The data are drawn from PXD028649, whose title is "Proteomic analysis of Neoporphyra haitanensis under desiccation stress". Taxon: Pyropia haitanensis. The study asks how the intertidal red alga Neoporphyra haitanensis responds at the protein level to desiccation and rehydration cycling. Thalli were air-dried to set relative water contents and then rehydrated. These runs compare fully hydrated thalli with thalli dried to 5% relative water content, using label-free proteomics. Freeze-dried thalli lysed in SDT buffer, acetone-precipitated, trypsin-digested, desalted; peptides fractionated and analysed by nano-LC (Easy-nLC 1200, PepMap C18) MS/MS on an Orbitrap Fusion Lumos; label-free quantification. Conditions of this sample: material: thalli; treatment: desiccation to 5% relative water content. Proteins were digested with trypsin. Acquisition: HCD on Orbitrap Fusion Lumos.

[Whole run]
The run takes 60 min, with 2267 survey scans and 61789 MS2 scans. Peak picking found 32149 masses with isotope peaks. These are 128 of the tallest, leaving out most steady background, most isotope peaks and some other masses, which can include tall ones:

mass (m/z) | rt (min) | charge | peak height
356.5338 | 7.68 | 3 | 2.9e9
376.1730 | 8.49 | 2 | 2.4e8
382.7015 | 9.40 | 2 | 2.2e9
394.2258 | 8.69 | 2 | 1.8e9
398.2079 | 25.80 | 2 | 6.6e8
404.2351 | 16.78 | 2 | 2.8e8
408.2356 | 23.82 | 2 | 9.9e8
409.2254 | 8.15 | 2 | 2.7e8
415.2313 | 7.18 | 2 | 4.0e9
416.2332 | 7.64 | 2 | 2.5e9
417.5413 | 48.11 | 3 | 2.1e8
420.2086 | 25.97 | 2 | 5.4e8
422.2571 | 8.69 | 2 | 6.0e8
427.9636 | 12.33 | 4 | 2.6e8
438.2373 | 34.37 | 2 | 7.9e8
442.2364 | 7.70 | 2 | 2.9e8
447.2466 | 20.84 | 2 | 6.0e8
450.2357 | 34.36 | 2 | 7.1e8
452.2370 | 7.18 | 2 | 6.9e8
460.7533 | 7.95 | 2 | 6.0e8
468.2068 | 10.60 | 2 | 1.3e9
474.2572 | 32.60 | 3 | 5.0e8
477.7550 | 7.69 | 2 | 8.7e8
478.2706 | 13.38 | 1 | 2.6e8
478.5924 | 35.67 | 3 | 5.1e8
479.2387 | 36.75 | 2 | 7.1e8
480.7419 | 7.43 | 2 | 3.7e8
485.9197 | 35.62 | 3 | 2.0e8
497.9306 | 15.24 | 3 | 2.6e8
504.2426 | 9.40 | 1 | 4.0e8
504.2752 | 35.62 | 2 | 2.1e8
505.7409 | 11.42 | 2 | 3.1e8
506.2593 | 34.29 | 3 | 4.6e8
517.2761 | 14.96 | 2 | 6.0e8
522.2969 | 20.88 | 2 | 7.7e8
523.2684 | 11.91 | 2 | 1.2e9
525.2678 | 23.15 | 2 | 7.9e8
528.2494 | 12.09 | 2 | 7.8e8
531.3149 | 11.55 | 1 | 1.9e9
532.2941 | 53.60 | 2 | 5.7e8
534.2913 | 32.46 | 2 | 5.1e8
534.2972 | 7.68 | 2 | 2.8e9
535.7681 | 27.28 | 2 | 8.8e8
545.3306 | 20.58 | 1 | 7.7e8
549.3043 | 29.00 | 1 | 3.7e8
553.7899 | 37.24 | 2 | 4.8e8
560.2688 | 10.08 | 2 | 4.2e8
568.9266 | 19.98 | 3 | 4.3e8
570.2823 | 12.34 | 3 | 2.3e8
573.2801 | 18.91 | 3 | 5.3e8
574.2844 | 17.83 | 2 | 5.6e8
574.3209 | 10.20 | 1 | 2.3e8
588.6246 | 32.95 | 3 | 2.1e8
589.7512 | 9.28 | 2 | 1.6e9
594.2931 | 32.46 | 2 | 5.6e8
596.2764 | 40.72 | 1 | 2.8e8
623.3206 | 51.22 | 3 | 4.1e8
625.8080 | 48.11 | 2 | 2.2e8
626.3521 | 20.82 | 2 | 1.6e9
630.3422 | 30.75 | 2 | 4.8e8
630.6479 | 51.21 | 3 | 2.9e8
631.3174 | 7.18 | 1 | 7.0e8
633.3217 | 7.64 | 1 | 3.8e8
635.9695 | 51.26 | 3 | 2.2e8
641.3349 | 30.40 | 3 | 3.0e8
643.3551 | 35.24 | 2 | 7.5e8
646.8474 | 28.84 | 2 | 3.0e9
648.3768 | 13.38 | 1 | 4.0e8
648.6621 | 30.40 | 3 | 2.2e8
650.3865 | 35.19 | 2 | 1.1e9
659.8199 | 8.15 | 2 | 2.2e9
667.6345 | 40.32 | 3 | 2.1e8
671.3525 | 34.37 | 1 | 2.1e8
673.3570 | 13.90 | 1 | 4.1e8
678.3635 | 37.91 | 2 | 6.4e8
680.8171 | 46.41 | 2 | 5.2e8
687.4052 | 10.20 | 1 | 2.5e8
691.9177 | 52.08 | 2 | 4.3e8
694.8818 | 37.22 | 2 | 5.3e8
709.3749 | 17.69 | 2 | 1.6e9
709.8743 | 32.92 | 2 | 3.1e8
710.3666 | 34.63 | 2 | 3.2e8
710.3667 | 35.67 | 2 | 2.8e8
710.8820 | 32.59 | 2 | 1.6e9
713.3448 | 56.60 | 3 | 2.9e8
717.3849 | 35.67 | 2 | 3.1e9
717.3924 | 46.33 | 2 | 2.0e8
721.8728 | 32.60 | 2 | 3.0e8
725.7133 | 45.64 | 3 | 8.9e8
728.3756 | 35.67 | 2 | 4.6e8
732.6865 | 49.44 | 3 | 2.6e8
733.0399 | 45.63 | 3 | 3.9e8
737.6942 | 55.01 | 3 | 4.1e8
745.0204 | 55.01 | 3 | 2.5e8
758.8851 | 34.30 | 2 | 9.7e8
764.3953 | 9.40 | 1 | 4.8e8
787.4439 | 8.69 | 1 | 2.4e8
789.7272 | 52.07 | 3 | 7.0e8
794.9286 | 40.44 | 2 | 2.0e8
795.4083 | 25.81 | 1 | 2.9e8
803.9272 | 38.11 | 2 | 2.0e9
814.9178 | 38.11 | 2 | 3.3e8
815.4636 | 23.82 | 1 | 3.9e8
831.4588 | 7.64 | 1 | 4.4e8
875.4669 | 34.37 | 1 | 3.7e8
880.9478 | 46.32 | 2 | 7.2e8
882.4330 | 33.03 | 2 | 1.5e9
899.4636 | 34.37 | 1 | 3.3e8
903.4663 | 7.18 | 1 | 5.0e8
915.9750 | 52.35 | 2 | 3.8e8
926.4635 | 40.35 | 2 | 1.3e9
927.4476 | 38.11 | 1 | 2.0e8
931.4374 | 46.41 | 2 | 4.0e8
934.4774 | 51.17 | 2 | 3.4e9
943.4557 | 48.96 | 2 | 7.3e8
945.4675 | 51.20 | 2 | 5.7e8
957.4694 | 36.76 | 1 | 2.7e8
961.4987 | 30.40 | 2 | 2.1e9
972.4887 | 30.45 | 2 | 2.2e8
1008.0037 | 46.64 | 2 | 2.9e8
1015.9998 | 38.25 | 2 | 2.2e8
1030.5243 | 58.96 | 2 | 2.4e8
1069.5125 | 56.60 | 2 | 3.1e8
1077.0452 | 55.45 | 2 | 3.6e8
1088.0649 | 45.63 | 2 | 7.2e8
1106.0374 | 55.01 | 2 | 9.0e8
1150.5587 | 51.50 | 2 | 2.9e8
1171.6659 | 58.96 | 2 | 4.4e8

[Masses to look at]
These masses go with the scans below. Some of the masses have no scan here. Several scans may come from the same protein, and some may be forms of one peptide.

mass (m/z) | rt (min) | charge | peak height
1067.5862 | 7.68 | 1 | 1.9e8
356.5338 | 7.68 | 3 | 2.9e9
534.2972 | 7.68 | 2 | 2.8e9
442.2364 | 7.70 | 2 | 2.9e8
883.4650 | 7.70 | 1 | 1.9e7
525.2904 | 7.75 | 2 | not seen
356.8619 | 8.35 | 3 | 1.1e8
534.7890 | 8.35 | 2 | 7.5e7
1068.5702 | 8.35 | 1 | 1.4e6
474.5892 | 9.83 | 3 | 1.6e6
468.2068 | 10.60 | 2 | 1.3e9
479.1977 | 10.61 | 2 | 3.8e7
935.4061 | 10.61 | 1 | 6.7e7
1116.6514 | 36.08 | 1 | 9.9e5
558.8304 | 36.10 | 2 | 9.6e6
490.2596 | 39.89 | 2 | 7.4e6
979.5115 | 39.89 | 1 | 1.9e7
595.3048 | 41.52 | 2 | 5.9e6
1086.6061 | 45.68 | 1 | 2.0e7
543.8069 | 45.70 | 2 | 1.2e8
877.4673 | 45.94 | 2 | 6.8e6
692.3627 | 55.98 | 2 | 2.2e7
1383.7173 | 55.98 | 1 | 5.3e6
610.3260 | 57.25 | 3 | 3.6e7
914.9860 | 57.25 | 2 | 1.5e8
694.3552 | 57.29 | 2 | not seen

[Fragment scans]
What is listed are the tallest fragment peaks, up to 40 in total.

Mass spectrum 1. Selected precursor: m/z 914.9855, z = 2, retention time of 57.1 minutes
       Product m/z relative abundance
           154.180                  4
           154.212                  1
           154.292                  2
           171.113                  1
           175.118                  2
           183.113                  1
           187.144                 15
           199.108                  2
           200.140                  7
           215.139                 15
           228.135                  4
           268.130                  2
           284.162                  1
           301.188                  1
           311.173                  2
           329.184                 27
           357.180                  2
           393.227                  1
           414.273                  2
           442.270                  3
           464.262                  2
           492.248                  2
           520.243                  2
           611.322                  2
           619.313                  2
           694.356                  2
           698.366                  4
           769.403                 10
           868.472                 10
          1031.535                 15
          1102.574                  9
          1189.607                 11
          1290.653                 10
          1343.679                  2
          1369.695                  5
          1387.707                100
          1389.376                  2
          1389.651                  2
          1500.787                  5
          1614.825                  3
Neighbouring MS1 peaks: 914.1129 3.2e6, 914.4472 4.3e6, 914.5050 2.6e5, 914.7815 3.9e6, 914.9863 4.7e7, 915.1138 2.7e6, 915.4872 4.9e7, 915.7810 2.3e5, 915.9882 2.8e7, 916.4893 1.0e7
Suggested sequence: TLNLPTSAYVASFAFAR
Confidence: 0.99
Protein: R-phycoerythrin alpha chain (cpeA, O20206, Pyropia yezoensis)
Annotation: {"1387.707": "y13", "329.184": "b3", "215.139": "b2", "1031.535": "y9", "187.144": "a2", "1189.607": "y11", "769.403": "y7", "868.472": "y8", "1290.653": "y12", "1102.574": "y10", "200.140": "LN-CO internal", "1369.695": "y13-H2O", "1500.787": "y14", "698.366": "y6", "228.135": "LN internal", "1614.825": "y15", "442.270": "b4", "694.356": "y13^2+", "175.118": "y1", "414.273": "a4", "311.173": "b3-H2O", "520.243": "PTSAY internal", "464.262": "y4", "357.180": "PTSA internal", "619.313": "PTSAYV internal", "199.108": "PT internal", "171.113": "VA internal", "393.227": "y3", "301.188": "a3"}

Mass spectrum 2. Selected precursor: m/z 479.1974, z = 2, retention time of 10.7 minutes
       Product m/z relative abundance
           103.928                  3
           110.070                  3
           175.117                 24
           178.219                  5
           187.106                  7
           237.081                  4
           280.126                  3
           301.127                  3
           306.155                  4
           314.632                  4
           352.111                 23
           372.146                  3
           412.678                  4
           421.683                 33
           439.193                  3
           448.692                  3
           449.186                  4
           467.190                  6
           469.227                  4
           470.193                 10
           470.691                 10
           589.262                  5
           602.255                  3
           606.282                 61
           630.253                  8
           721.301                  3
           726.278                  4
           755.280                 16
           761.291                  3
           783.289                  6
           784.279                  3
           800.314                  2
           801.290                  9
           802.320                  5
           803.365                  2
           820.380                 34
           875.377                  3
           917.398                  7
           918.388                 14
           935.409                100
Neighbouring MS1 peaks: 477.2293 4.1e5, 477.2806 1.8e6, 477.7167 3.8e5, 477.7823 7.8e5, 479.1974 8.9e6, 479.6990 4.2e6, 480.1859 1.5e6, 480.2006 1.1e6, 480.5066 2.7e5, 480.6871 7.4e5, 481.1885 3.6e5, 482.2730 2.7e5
Suggested sequence: DVDHYMR with a sodium ion in place of a proton (+21.982 Da); the site is not settled
Confidence: 0.90
Protein: R-phycoerythrin alpha chain (cpeA, O20206, Pyropia yezoensis)
Annotation: {"606.282": "y4", "820.380": "y6", "175.117": "y1", "352.111": "b3", "755.280": "a6", "470.691": "p-NH3^2+", "470.193": "p-H2O^2+", "783.289": "b6", "589.262": "y4-NH3", "469.227": "y3", "237.081": "b2", "306.155": "y2", "721.301": "y5", "301.127": "HY internal", "110.070": "imm H", "803.365": "y6-NH3"}

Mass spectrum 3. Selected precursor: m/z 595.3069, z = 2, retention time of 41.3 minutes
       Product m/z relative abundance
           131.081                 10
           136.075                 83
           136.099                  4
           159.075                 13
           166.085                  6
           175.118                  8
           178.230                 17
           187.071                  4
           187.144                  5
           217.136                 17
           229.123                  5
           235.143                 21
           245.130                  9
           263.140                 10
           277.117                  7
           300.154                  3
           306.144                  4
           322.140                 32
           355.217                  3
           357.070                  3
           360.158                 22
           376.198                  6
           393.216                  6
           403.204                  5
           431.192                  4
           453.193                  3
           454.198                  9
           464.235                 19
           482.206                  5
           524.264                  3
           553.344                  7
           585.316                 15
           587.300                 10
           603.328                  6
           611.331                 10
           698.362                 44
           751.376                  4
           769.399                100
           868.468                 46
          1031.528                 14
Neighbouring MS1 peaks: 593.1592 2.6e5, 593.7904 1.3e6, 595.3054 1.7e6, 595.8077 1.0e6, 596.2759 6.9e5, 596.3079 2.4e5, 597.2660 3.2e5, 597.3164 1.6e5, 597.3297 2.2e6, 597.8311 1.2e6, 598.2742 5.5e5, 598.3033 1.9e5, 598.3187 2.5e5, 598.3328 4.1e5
Against scan 1, this peptide measures about 639.36 Da lighter. The peaks in common include scan 1's y1, y6, y7, y8 and y9.
Suggested sequence: SAYVASFAFAR
Confidence: 0.99
Protein: R-phycoerythrin alpha chain (cpeA, O20206, Pyropia yezoensis)
Annotation: {"769.399": "y7", "136.075": "imm Y", "868.468": "y8", "698.362": "y6", "322.140": "b3", "235.143": "YV-CO internal", "1031.528": "y9", "159.075": "b2", "611.331": "y5", "131.081": "a2", "263.140": "YV internal", "175.118": "y1", "376.198": "y3-NH3", "306.144": "ASF internal"}

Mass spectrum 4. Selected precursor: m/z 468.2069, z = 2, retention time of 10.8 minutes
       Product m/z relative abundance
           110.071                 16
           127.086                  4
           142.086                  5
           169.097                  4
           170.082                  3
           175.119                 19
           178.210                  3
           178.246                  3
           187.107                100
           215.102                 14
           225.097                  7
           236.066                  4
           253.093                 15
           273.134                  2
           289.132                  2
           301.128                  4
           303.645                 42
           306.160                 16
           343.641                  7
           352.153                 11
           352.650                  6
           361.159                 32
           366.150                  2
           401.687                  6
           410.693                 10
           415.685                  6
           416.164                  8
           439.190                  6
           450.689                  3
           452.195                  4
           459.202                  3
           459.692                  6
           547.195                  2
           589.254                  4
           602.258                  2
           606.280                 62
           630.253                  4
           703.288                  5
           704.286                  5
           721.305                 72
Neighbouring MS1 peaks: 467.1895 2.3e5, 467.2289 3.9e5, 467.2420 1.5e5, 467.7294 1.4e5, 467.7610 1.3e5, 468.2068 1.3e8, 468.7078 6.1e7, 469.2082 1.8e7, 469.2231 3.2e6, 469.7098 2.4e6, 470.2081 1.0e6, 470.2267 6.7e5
Relative to scan 2, the neutral mass is about 21.98 Da lighter. Shared peaks include that scan's y1, y2, y4 and y5. Shifted by that mass: scan 2's b2 to 215.102.
Suggested sequence: DVDHYMR
Confidence: 0.98
Protein: R-phycoerythrin alpha chain (cpeA, O20206, Pyropia yezoensis)
Annotation: {"187.107": "a2", "721.305": "y5", "606.280": "y4", "303.645": "y4^2+", "361.159": "y5^2+", "175.119": "y1", "306.160": "y2", "110.071": "imm H", "253.093": "DH internal", "215.102": "b2", "352.153": "y5-H2O^2+", "410.693": "y6^2+", "225.097": "DH-CO internal", "401.687": "y6-H2O^2+", "459.692": "p-NH3^2+", "704.286": "y5-NH3", "630.253": "b5", "301.128": "HY internal", "589.254": "y4-NH3", "452.195": "y3-NH3", "459.202": "p-H2O^2+", "289.132": "y2-NH3", "547.195": "DHYM internal", "273.134": "HY-CO internal", "602.258": "a5"}

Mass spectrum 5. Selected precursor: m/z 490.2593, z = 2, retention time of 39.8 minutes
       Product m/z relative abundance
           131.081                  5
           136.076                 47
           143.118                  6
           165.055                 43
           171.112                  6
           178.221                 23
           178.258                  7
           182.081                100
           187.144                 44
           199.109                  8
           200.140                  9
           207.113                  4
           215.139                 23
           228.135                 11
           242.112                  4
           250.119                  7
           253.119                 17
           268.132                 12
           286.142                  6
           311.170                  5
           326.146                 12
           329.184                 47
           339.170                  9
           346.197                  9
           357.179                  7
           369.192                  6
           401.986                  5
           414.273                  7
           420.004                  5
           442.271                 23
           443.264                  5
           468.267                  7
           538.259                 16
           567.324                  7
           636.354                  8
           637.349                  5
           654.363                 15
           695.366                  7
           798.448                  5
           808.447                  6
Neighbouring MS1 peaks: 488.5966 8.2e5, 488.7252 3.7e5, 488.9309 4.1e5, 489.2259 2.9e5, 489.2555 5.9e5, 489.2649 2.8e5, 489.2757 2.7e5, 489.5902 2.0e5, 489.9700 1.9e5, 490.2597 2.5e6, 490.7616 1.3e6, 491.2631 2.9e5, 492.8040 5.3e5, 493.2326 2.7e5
Against scan 1, the neutral mass is about 849.45 Da lighter. The peaks in common include that scan's b2, b3 and b4. Shifted by that mass: scan 1's y9 to 182.081 (y1 here), y10 to 253.119 (y2 here), y13 to 538.259 (y5 here).
Suggested sequence: TLNLPTSAY
Confidence: 0.98
Protein: R-phycoerythrin alpha chain (cpeA, O20206, Pyropia yezoensis)
Annotation: {"182.081": "y1", "329.184": "b3", "136.076": "imm Y", "187.144": "a2", "442.271": "b4", "215.139": "b2", "253.119": "y2", "538.259": "y5", "268.132": "PTS-H2O internal", "228.135": "LN internal", "200.140": "LN-CO internal", "199.109": "PT internal", "414.273": "a4", "357.179": "PTSA internal", "286.142": "PTS internal", "171.112": "PT-CO internal", "798.448": "b8", "311.170": "b3-H2O"}

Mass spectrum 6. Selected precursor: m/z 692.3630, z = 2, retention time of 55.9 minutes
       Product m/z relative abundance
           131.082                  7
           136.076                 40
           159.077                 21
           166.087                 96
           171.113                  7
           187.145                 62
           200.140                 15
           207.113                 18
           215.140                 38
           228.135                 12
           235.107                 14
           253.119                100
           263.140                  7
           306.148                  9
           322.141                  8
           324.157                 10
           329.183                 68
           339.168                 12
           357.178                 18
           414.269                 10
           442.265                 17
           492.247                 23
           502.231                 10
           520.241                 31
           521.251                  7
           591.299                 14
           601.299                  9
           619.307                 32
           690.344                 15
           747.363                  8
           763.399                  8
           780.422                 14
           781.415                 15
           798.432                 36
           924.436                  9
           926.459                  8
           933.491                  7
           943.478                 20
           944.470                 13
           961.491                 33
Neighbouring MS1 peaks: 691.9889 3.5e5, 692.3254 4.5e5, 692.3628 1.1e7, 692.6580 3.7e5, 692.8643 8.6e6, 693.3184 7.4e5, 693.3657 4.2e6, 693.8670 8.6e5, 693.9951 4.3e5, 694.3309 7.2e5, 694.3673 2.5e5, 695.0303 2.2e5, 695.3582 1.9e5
Compared with scan 5, the neutral mass is about 404.21 Da heavier. Recurring here: scan 5's b2, b3, b4 and b8.
Suggested sequence: TLNLPTSAYVASF
Confidence: 0.99
Protein: R-phycoerythrin alpha chain (cpeA, O20206, Pyropia yezoensis)
Annotation: {"253.119": "y2", "166.087": "y1", "329.183": "b3", "187.145": "a2", "136.076": "imm Y", "215.140": "b2", "798.432": "b8", "961.491": "b9", "619.307": "PTSAYV internal", "520.241": "PTSAY internal", "159.077": "SA internal", "357.178": "PTSA internal", "442.265": "b4", "200.140": "LN-CO internal", "781.415": "b8-NH3", "235.107": "y2-H2O", "780.422": "b8-H2O", "944.470": "b9-NH3", "228.135": "LN internal", "414.269": "a4", "324.157": "y3", "306.148": "y3-H2O", "322.141": "SAY internal", "131.082": "SA-CO internal", "263.140": "YV internal", "171.113": "VA internal"}

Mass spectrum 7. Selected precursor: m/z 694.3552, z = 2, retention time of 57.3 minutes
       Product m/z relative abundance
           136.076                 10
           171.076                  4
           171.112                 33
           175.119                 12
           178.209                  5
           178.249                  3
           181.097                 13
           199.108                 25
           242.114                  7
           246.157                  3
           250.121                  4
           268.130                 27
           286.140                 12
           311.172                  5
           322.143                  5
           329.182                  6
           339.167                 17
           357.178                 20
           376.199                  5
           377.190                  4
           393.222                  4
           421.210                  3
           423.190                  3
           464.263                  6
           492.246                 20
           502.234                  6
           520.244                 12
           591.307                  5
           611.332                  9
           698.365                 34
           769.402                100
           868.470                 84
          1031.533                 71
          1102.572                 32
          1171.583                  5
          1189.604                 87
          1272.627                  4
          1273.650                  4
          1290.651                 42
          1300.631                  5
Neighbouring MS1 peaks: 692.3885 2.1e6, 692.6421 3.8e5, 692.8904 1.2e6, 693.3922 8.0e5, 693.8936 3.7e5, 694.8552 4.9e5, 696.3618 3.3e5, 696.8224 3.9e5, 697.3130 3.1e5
Against scan 3, this peptide measures about 198.10 Da heavier. Recurring here: scan 3's y1, y5, y6, y7, y8 and y9. Shifted by that mass: scan 3's b2 to 357.178 (b4 here), b3 to 520.244 (b5 here).
Suggested sequence: PTSAYVASFAFAR
Confidence: 0.99
Protein: R-phycoerythrin alpha chain (cpeA, O20206, Pyropia yezoensis)
Annotation: {"769.402": "y7", "1189.604": "y11", "868.470": "y8", "1031.533": "y9", "1290.651": "y12", "698.365": "y6", "171.112": "a2", "1102.572": "y10", "268.130": "b3-H2O", "199.108": "b2", "357.178": "b4", "492.246": "a5", "339.167": "b4-H2O", "181.097": "b2-H2O", "520.244": "b5", "286.140": "b3", "175.119": "y1", "136.076": "imm Y", "611.332": "y5", "464.263": "y4", "502.234": "b5-H2O", "329.182": "a4", "322.143": "SAY internal", "1171.583": "y11-H2O", "376.199": "y3-NH3", "393.222": "y3", "423.190": "TSAY internal", "421.210": "SAYV internal", "246.157": "y2"}

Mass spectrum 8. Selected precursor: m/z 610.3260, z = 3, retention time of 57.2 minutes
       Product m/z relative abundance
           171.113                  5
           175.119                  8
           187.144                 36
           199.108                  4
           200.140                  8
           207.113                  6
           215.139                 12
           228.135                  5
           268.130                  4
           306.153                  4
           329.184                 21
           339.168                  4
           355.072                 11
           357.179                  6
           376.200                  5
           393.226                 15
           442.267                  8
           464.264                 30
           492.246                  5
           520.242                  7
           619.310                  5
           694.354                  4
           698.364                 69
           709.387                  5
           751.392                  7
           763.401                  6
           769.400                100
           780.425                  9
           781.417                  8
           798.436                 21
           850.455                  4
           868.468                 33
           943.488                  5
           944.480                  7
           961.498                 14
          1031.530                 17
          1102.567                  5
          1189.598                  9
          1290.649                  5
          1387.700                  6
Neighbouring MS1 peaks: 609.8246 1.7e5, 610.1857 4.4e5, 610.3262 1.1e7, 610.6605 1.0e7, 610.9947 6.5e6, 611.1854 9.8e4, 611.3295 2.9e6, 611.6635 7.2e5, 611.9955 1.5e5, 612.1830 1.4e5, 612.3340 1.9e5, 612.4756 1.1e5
The same neutral mass as scan 1, in a different charge state and at about the same time. Shared peaks include that scan's y7, y8, y9, y10, y11, y12, y13 and y13^2+.
Suggested sequence: TLNLPTSAYVASFAFAR
Confidence: 0.99
Protein: R-phycoerythrin alpha chain (cpeA, O20206, Pyropia yezoensis)
Annotation: {"769.400": "y7", "698.364": "y6", "187.144": "a2", "868.468": "y8", "464.264": "y4", "329.184": "b3", "798.436": "b8", "1031.530": "y9", "393.226": "y3", "961.498": "b9", "215.139": "b2", "780.425": "b8-H2O", "1189.598": "y11", "781.417": "b8-NH3", "200.140": "LN-CO internal", "442.267": "b4", "175.119": "y1", "520.242": "PTSAY internal", "944.480": "b9-NH3", "751.392": "y7-H2O", "1387.700": "y13", "357.179": "PTSA internal", "376.200": "y3-NH3", "1102.567": "y10", "619.310": "PTSAYV internal", "1290.649": "y12", "943.488": "b9-H2O", "171.113": "VA internal", "709.387": "b7-H2O", "228.135": "LN internal", "199.108": "PT internal", "850.455": "y8-H2O", "694.354": "y13^2+"}

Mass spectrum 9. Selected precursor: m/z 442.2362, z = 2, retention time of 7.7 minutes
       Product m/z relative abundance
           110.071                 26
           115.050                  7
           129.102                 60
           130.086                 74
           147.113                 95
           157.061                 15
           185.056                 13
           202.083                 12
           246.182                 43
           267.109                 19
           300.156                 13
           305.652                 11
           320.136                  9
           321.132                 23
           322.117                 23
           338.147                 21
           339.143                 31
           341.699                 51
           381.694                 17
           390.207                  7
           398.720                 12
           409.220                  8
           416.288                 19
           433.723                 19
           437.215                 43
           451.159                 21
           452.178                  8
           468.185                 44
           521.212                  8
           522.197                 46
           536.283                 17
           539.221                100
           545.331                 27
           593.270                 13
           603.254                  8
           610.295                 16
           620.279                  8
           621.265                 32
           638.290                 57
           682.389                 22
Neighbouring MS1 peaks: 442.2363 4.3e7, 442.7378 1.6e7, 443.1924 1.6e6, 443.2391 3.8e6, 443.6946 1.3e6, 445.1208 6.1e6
Suggested sequence: SNHEAVVK
Confidence: 0.99
Protein: R-phycoerythrin alpha chain (cpeA, O20206, Pyropia yezoensis)
Annotation: {"539.221": "b5", "147.113": "y1", "130.086": "y1-NH3", "129.102": "y1-H2O", "638.290": "b6", "341.699": "y6^2+", "522.197": "b5-NH3", "468.185": "b4", "437.215": "HEAV internal", "246.182": "y2", "621.265": "b6-NH3", "339.143": "b3", "545.331": "y5", "110.071": "imm H", "321.132": "b3-H2O", "322.117": "b3-NH3", "682.389": "y6", "451.159": "b4-NH3", "338.147": "HEA internal", "433.723": "p-NH3^2+", "267.109": "HE internal", "416.288": "y4", "610.295": "a6", "300.156": "EAV internal", "185.056": "b2-NH3", "398.720": "y7^2+", "202.083": "b2", "320.136": "HEA-H2O internal", "521.212": "b5-H2O", "620.279": "b6-H2O", "390.207": "y7-NH3^2+"}

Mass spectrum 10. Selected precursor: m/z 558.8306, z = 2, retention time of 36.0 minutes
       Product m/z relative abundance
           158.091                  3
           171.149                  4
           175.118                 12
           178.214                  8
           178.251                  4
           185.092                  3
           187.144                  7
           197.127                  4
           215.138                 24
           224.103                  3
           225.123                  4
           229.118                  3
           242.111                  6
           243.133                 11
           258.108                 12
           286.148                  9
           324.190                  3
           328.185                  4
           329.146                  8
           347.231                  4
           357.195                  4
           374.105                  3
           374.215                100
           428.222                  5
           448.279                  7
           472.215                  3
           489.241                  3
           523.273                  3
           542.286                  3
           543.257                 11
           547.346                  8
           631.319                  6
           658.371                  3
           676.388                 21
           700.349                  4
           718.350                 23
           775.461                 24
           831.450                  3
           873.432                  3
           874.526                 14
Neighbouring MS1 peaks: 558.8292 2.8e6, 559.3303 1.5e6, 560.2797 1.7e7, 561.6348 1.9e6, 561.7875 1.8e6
Suggested sequence: ELVVEVTSIK
Confidence: 0.99
Protein: Uncharacterized protein (I4F81_005324, A0ACC3BXW7, Pyropia yezoensis)
Annotation: {"215.138": "a2", "775.461": "y7", "676.388": "y6", "874.526": "y8", "243.133": "b2", "547.346": "y5", "448.279": "y4", "347.231": "y3", "225.123": "b2-H2O", "328.185": "VVE internal", "658.371": "y6-H2O", "324.190": "b3-H2O"}

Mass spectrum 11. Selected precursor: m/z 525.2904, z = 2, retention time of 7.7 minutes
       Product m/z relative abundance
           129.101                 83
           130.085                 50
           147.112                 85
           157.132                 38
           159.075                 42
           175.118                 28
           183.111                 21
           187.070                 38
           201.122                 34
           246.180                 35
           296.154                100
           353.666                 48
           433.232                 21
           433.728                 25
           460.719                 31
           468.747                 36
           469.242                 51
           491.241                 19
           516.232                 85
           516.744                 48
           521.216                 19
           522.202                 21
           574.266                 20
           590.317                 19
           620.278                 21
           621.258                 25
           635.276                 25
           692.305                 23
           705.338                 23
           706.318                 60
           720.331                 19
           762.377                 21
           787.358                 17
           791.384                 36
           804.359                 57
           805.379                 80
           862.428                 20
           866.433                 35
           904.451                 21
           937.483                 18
Compared with scan 9, the neutral mass is about 166.11 Da heavier. Shared peaks include that scan's y1 and y2. Shifted by that mass: that scan's b5 to 705.338 (b7 here).
Suggested sequence: LAS[Dehydrated]NHEAVVK
Confidence: 0.60
Other possibilities: LASNHE[Dehydrated]AVVK (confidence 0.20)
Protein: R-phycoerythrin alpha chain (cpeA, O20206, Pyropia yezoensis)
Annotation under the best match: {"147.112": "y1", "129.101": "y1-H2O", "130.085": "y1-NH3", "157.132": "a2", "468.747": "y9^2+", "246.180": "y2", "705.338": "b7", "433.232": "y8^2+", "787.358": "b8-NH3"}

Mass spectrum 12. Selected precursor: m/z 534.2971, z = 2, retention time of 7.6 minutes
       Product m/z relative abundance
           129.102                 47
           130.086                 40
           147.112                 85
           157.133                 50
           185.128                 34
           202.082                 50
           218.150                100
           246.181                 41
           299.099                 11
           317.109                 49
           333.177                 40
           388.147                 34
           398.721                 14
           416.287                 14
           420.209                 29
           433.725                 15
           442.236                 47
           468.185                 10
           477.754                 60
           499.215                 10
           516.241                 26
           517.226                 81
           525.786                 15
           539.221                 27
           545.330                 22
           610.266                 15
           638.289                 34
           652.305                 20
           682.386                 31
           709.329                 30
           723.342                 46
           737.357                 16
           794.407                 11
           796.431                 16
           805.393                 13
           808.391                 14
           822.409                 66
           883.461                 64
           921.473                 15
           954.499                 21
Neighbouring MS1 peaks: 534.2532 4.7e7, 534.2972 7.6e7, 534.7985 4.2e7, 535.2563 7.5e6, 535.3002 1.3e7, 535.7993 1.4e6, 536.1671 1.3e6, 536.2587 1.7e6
Compared with scan 9, this peptide measures about 184.12 Da heavier. The two peak together, so the shorter may have broken off the longer in the ion source. Shared peaks include scan 9's y1, y2, y4, y5, y6 and y7^2+. Shifted by that mass: scan 9's b4 to 652.305 (b6 here), b5 to 723.342 (b7 here), b6 to 822.409 (b8 here).
Suggested sequence: LASNHEAVVK
Confidence: 0.99
Protein: R-phycoerythrin alpha chain (cpeA, O20206, Pyropia yezoensis)
Annotation: {"147.112": "y1", "822.409": "b8", "883.461": "y8", "477.754": "y9^2+", "157.133": "a2", "202.082": "SN internal", "129.102": "y1-H2O", "442.236": "y8^2+", "723.342": "b7", "246.181": "y2", "130.086": "y1-NH3", "185.128": "b2", "682.386": "y6", "545.330": "y5", "954.499": "y9", "652.305": "b6", "796.431": "y7", "921.473": "b9", "433.725": "y8-NH3^2+", "525.786": "p-NH3^2+", "398.721": "y7^2+", "416.287": "y4", "805.393": "b8-NH3", "468.185": "SNHE internal"}

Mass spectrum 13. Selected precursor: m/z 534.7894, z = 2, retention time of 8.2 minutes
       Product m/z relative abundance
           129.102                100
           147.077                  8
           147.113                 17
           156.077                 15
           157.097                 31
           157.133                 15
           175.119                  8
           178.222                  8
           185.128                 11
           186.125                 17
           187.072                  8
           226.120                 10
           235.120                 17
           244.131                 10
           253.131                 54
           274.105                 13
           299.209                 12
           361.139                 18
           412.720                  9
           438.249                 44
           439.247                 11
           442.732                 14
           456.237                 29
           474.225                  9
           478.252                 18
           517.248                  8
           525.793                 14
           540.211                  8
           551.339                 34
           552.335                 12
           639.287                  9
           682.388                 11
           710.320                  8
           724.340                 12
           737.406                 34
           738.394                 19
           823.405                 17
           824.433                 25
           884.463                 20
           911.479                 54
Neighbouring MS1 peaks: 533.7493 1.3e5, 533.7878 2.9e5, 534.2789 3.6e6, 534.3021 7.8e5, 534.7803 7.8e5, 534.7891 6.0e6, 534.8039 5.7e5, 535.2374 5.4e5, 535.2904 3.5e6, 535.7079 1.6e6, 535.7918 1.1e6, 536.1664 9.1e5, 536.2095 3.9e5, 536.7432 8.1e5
Compared with scan 12, this peptide measures about 0.98 Da heavier. Shared peaks include that scan's b2, y1 and y6. Shifted by that mass, divided by the ion's charge: scan 12's b7 to 724.340, b8 to 823.405, y8 to 884.463, y8^2+ to 442.732, y9^2+ to 478.252.
Suggested sequence: LASN[Deamidated]HEAVVK
Confidence: 0.95
Protein: R-phycoerythrin alpha chain (cpeA, O20206, Pyropia yezoensis)
Annotation: {"129.102": "y1-H2O", "884.463": "y8", "478.252": "y9^2+", "823.405": "b8", "147.113": "y1", "157.133": "a2", "442.732": "y8^2+", "525.793": "p-H2O^2+", "724.340": "b7", "185.128": "b2", "682.388": "y6"}

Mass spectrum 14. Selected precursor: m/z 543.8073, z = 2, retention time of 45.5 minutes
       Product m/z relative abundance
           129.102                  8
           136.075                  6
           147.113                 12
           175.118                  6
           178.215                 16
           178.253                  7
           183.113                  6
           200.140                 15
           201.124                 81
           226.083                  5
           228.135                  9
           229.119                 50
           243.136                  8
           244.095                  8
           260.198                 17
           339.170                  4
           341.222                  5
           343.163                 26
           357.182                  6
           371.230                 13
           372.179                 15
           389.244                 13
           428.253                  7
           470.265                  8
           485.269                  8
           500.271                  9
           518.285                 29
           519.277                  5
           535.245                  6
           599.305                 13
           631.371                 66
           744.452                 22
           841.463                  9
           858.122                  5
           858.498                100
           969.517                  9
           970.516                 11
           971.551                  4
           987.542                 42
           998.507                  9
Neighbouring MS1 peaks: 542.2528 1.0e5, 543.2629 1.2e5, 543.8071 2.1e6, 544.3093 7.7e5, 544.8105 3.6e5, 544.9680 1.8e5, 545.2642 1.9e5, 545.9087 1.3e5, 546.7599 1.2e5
Suggested sequence: VENILEELK
Confidence: 0.99
Protein: Large ribosomal subunit protein bL12c (rpl12, M9PR03, Pyropia haitanensis)
Annotation: {"858.498": "y7", "201.124": "a2", "631.371": "y5", "229.119": "b2", "987.542": "y8", "518.285": "y4", "343.163": "b3", "744.452": "y6", "260.198": "y2", "372.179": "LEE internal", "200.140": "NI-CO internal", "389.244": "y3", "371.230": "y3-H2O", "147.113": "y1", "970.516": "y8-NH3", "228.135": "NI internal", "500.271": "y4-H2O", "841.463": "y7-NH3", "129.102": "y1-H2O", "244.095": "EN internal", "243.136": "LE internal", "485.269": "y8-H2O^2+", "470.265": "ENIL internal", "357.182": "ENI internal", "341.222": "NIL internal", "226.083": "EN-H2O internal", "339.170": "ENI-H2O internal"}

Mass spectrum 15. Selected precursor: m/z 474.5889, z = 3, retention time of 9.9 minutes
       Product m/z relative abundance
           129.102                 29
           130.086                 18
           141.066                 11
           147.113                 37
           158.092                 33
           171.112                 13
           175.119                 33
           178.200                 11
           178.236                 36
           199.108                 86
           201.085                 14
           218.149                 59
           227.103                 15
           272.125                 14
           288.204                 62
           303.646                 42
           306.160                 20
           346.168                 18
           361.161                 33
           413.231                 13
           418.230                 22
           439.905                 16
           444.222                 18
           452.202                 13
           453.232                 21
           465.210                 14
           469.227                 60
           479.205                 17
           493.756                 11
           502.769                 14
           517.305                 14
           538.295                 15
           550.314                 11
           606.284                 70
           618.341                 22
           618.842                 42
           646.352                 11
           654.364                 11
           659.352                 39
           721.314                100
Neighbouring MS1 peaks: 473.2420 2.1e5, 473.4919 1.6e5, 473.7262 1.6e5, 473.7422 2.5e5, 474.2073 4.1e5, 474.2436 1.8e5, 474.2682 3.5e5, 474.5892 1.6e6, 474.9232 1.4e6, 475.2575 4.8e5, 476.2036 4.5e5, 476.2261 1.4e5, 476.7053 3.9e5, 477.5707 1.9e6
Suggested sequence: NAHRPDITVAEAK
Confidence: 0.99
Protein: Uncharacterized protein (I4F81_000804, A0ACC3BKP7, Pyropia yezoensis)
Annotation: {"218.149": "y2", "618.842": "y11^2+", "147.113": "y1", "158.092": "a2", "129.102": "y1-H2O", "418.230": "y4", "618.341": "y6", "453.232": "b8^2+", "130.086": "y1-NH3", "346.168": "b6^2+", "444.222": "b8-H2O^2+", "538.295": "b10^2+", "272.125": "AEA internal", "517.305": "y5", "502.769": "b9^2+", "493.756": "b9-H2O^2+", "654.364": "y12^2+", "550.314": "y10^2+"}

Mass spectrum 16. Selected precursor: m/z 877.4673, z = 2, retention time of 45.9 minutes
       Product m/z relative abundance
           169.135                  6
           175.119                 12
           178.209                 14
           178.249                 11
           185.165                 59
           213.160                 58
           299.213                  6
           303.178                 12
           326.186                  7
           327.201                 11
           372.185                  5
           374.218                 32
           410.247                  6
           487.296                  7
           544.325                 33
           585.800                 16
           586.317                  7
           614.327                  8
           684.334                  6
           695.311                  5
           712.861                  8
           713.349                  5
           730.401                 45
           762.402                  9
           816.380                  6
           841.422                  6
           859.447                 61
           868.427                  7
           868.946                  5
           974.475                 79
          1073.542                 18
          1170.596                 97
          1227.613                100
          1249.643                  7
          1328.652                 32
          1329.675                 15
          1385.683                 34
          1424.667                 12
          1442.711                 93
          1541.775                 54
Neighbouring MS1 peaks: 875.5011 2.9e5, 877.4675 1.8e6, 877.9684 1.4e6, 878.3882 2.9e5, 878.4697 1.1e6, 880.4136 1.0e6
Suggested sequence: LVVGGTGPVDEWGIAGAR
Confidence: 0.99
Protein: R-phycoerythrin alpha chain (cpeA, O20206, Pyropia yezoensis)
Annotation: {"1227.613": "y12", "1170.596": "y11", "1442.711": "y15", "974.475": "y9", "859.447": "y8", "185.165": "a2", "213.160": "b2", "1541.775": "y16", "730.401": "y7", "1385.683": "y14", "544.325": "y6", "1328.652": "y13", "374.218": "y4", "1073.542": "y10", "585.800": "y11^2+", "303.178": "y3", "175.119": "y1", "712.861": "y15-H2O^2+", "1249.643": "b13-H2O", "487.296": "y5", "684.334": "y14-H2O^2+", "841.422": "y8-H2O", "713.349": "y15-NH3^2+", "868.946": "p-NH3^2+"}

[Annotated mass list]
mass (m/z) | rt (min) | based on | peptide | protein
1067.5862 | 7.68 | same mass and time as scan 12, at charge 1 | LASNHEAVVK | cpeA
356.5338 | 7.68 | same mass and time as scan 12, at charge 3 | LASNHEAVVK | cpeA
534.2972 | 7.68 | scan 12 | LASNHEAVVK | cpeA
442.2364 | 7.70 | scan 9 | SNHEAVVK | cpeA
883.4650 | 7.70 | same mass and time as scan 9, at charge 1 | SNHEAVVK | cpeA
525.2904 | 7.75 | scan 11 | LAS[Dehydrated]NHEAVVK (site uncertain) | cpeA
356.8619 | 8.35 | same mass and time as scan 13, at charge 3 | LASN[Deamidated]HEAVVK | cpeA
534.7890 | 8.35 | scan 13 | LASN[Deamidated]HEAVVK | cpeA
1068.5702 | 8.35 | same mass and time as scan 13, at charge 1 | LASN[Deamidated]HEAVVK | cpeA
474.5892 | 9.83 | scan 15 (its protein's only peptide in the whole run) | NAHRPDITVAEAK | Uncharacterized protein (A0ACC3BKP7) (rests on one peptide)
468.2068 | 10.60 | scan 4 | DVDHYMR | cpeA
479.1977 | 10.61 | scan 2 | DVDHYMR plus a sodium ion in place of a proton (+21.982 Da), site not determined | cpeA
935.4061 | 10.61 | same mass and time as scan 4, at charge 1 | DVDHYMR | cpeA
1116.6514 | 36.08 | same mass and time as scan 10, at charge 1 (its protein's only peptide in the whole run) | ELVVEVTSIK | Uncharacterized protein (A0ACC3BXW7) (rests on one peptide)
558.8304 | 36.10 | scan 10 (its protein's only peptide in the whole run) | ELVVEVTSIK | Uncharacterized protein (A0ACC3BXW7) (rests on one peptide)
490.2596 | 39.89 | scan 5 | TLNLPTSAY | cpeA
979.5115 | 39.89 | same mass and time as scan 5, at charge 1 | TLNLPTSAY | cpeA
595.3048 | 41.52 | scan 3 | SAYVASFAFAR | cpeA
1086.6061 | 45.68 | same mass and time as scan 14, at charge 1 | VENILEELK | rpl12
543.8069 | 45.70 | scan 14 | VENILEELK | rpl12
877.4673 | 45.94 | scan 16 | LVVGGTGPVDEWGIAGAR | cpeA
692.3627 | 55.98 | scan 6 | TLNLPTSAYVASF | cpeA
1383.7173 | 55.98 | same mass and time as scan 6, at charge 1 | TLNLPTSAYVASF | cpeA
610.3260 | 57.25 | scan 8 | TLNLPTSAYVASFAFAR | cpeA
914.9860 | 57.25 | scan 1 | TLNLPTSAYVASFAFAR | cpeA
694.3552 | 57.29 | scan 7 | PTSAYVASFAFAR | cpeA

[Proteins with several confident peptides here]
- Scans 1, 2, 3, 4, 5, 6, 7, 8, 9, 11, 12, 13 and 16: 9 peptides of R-phycoerythrin alpha chain (cpeA, O20206, Pyropia yezoensis). These scans cover residues 44-53, 85-91, 97-114 and 119-135 of its 164 residues.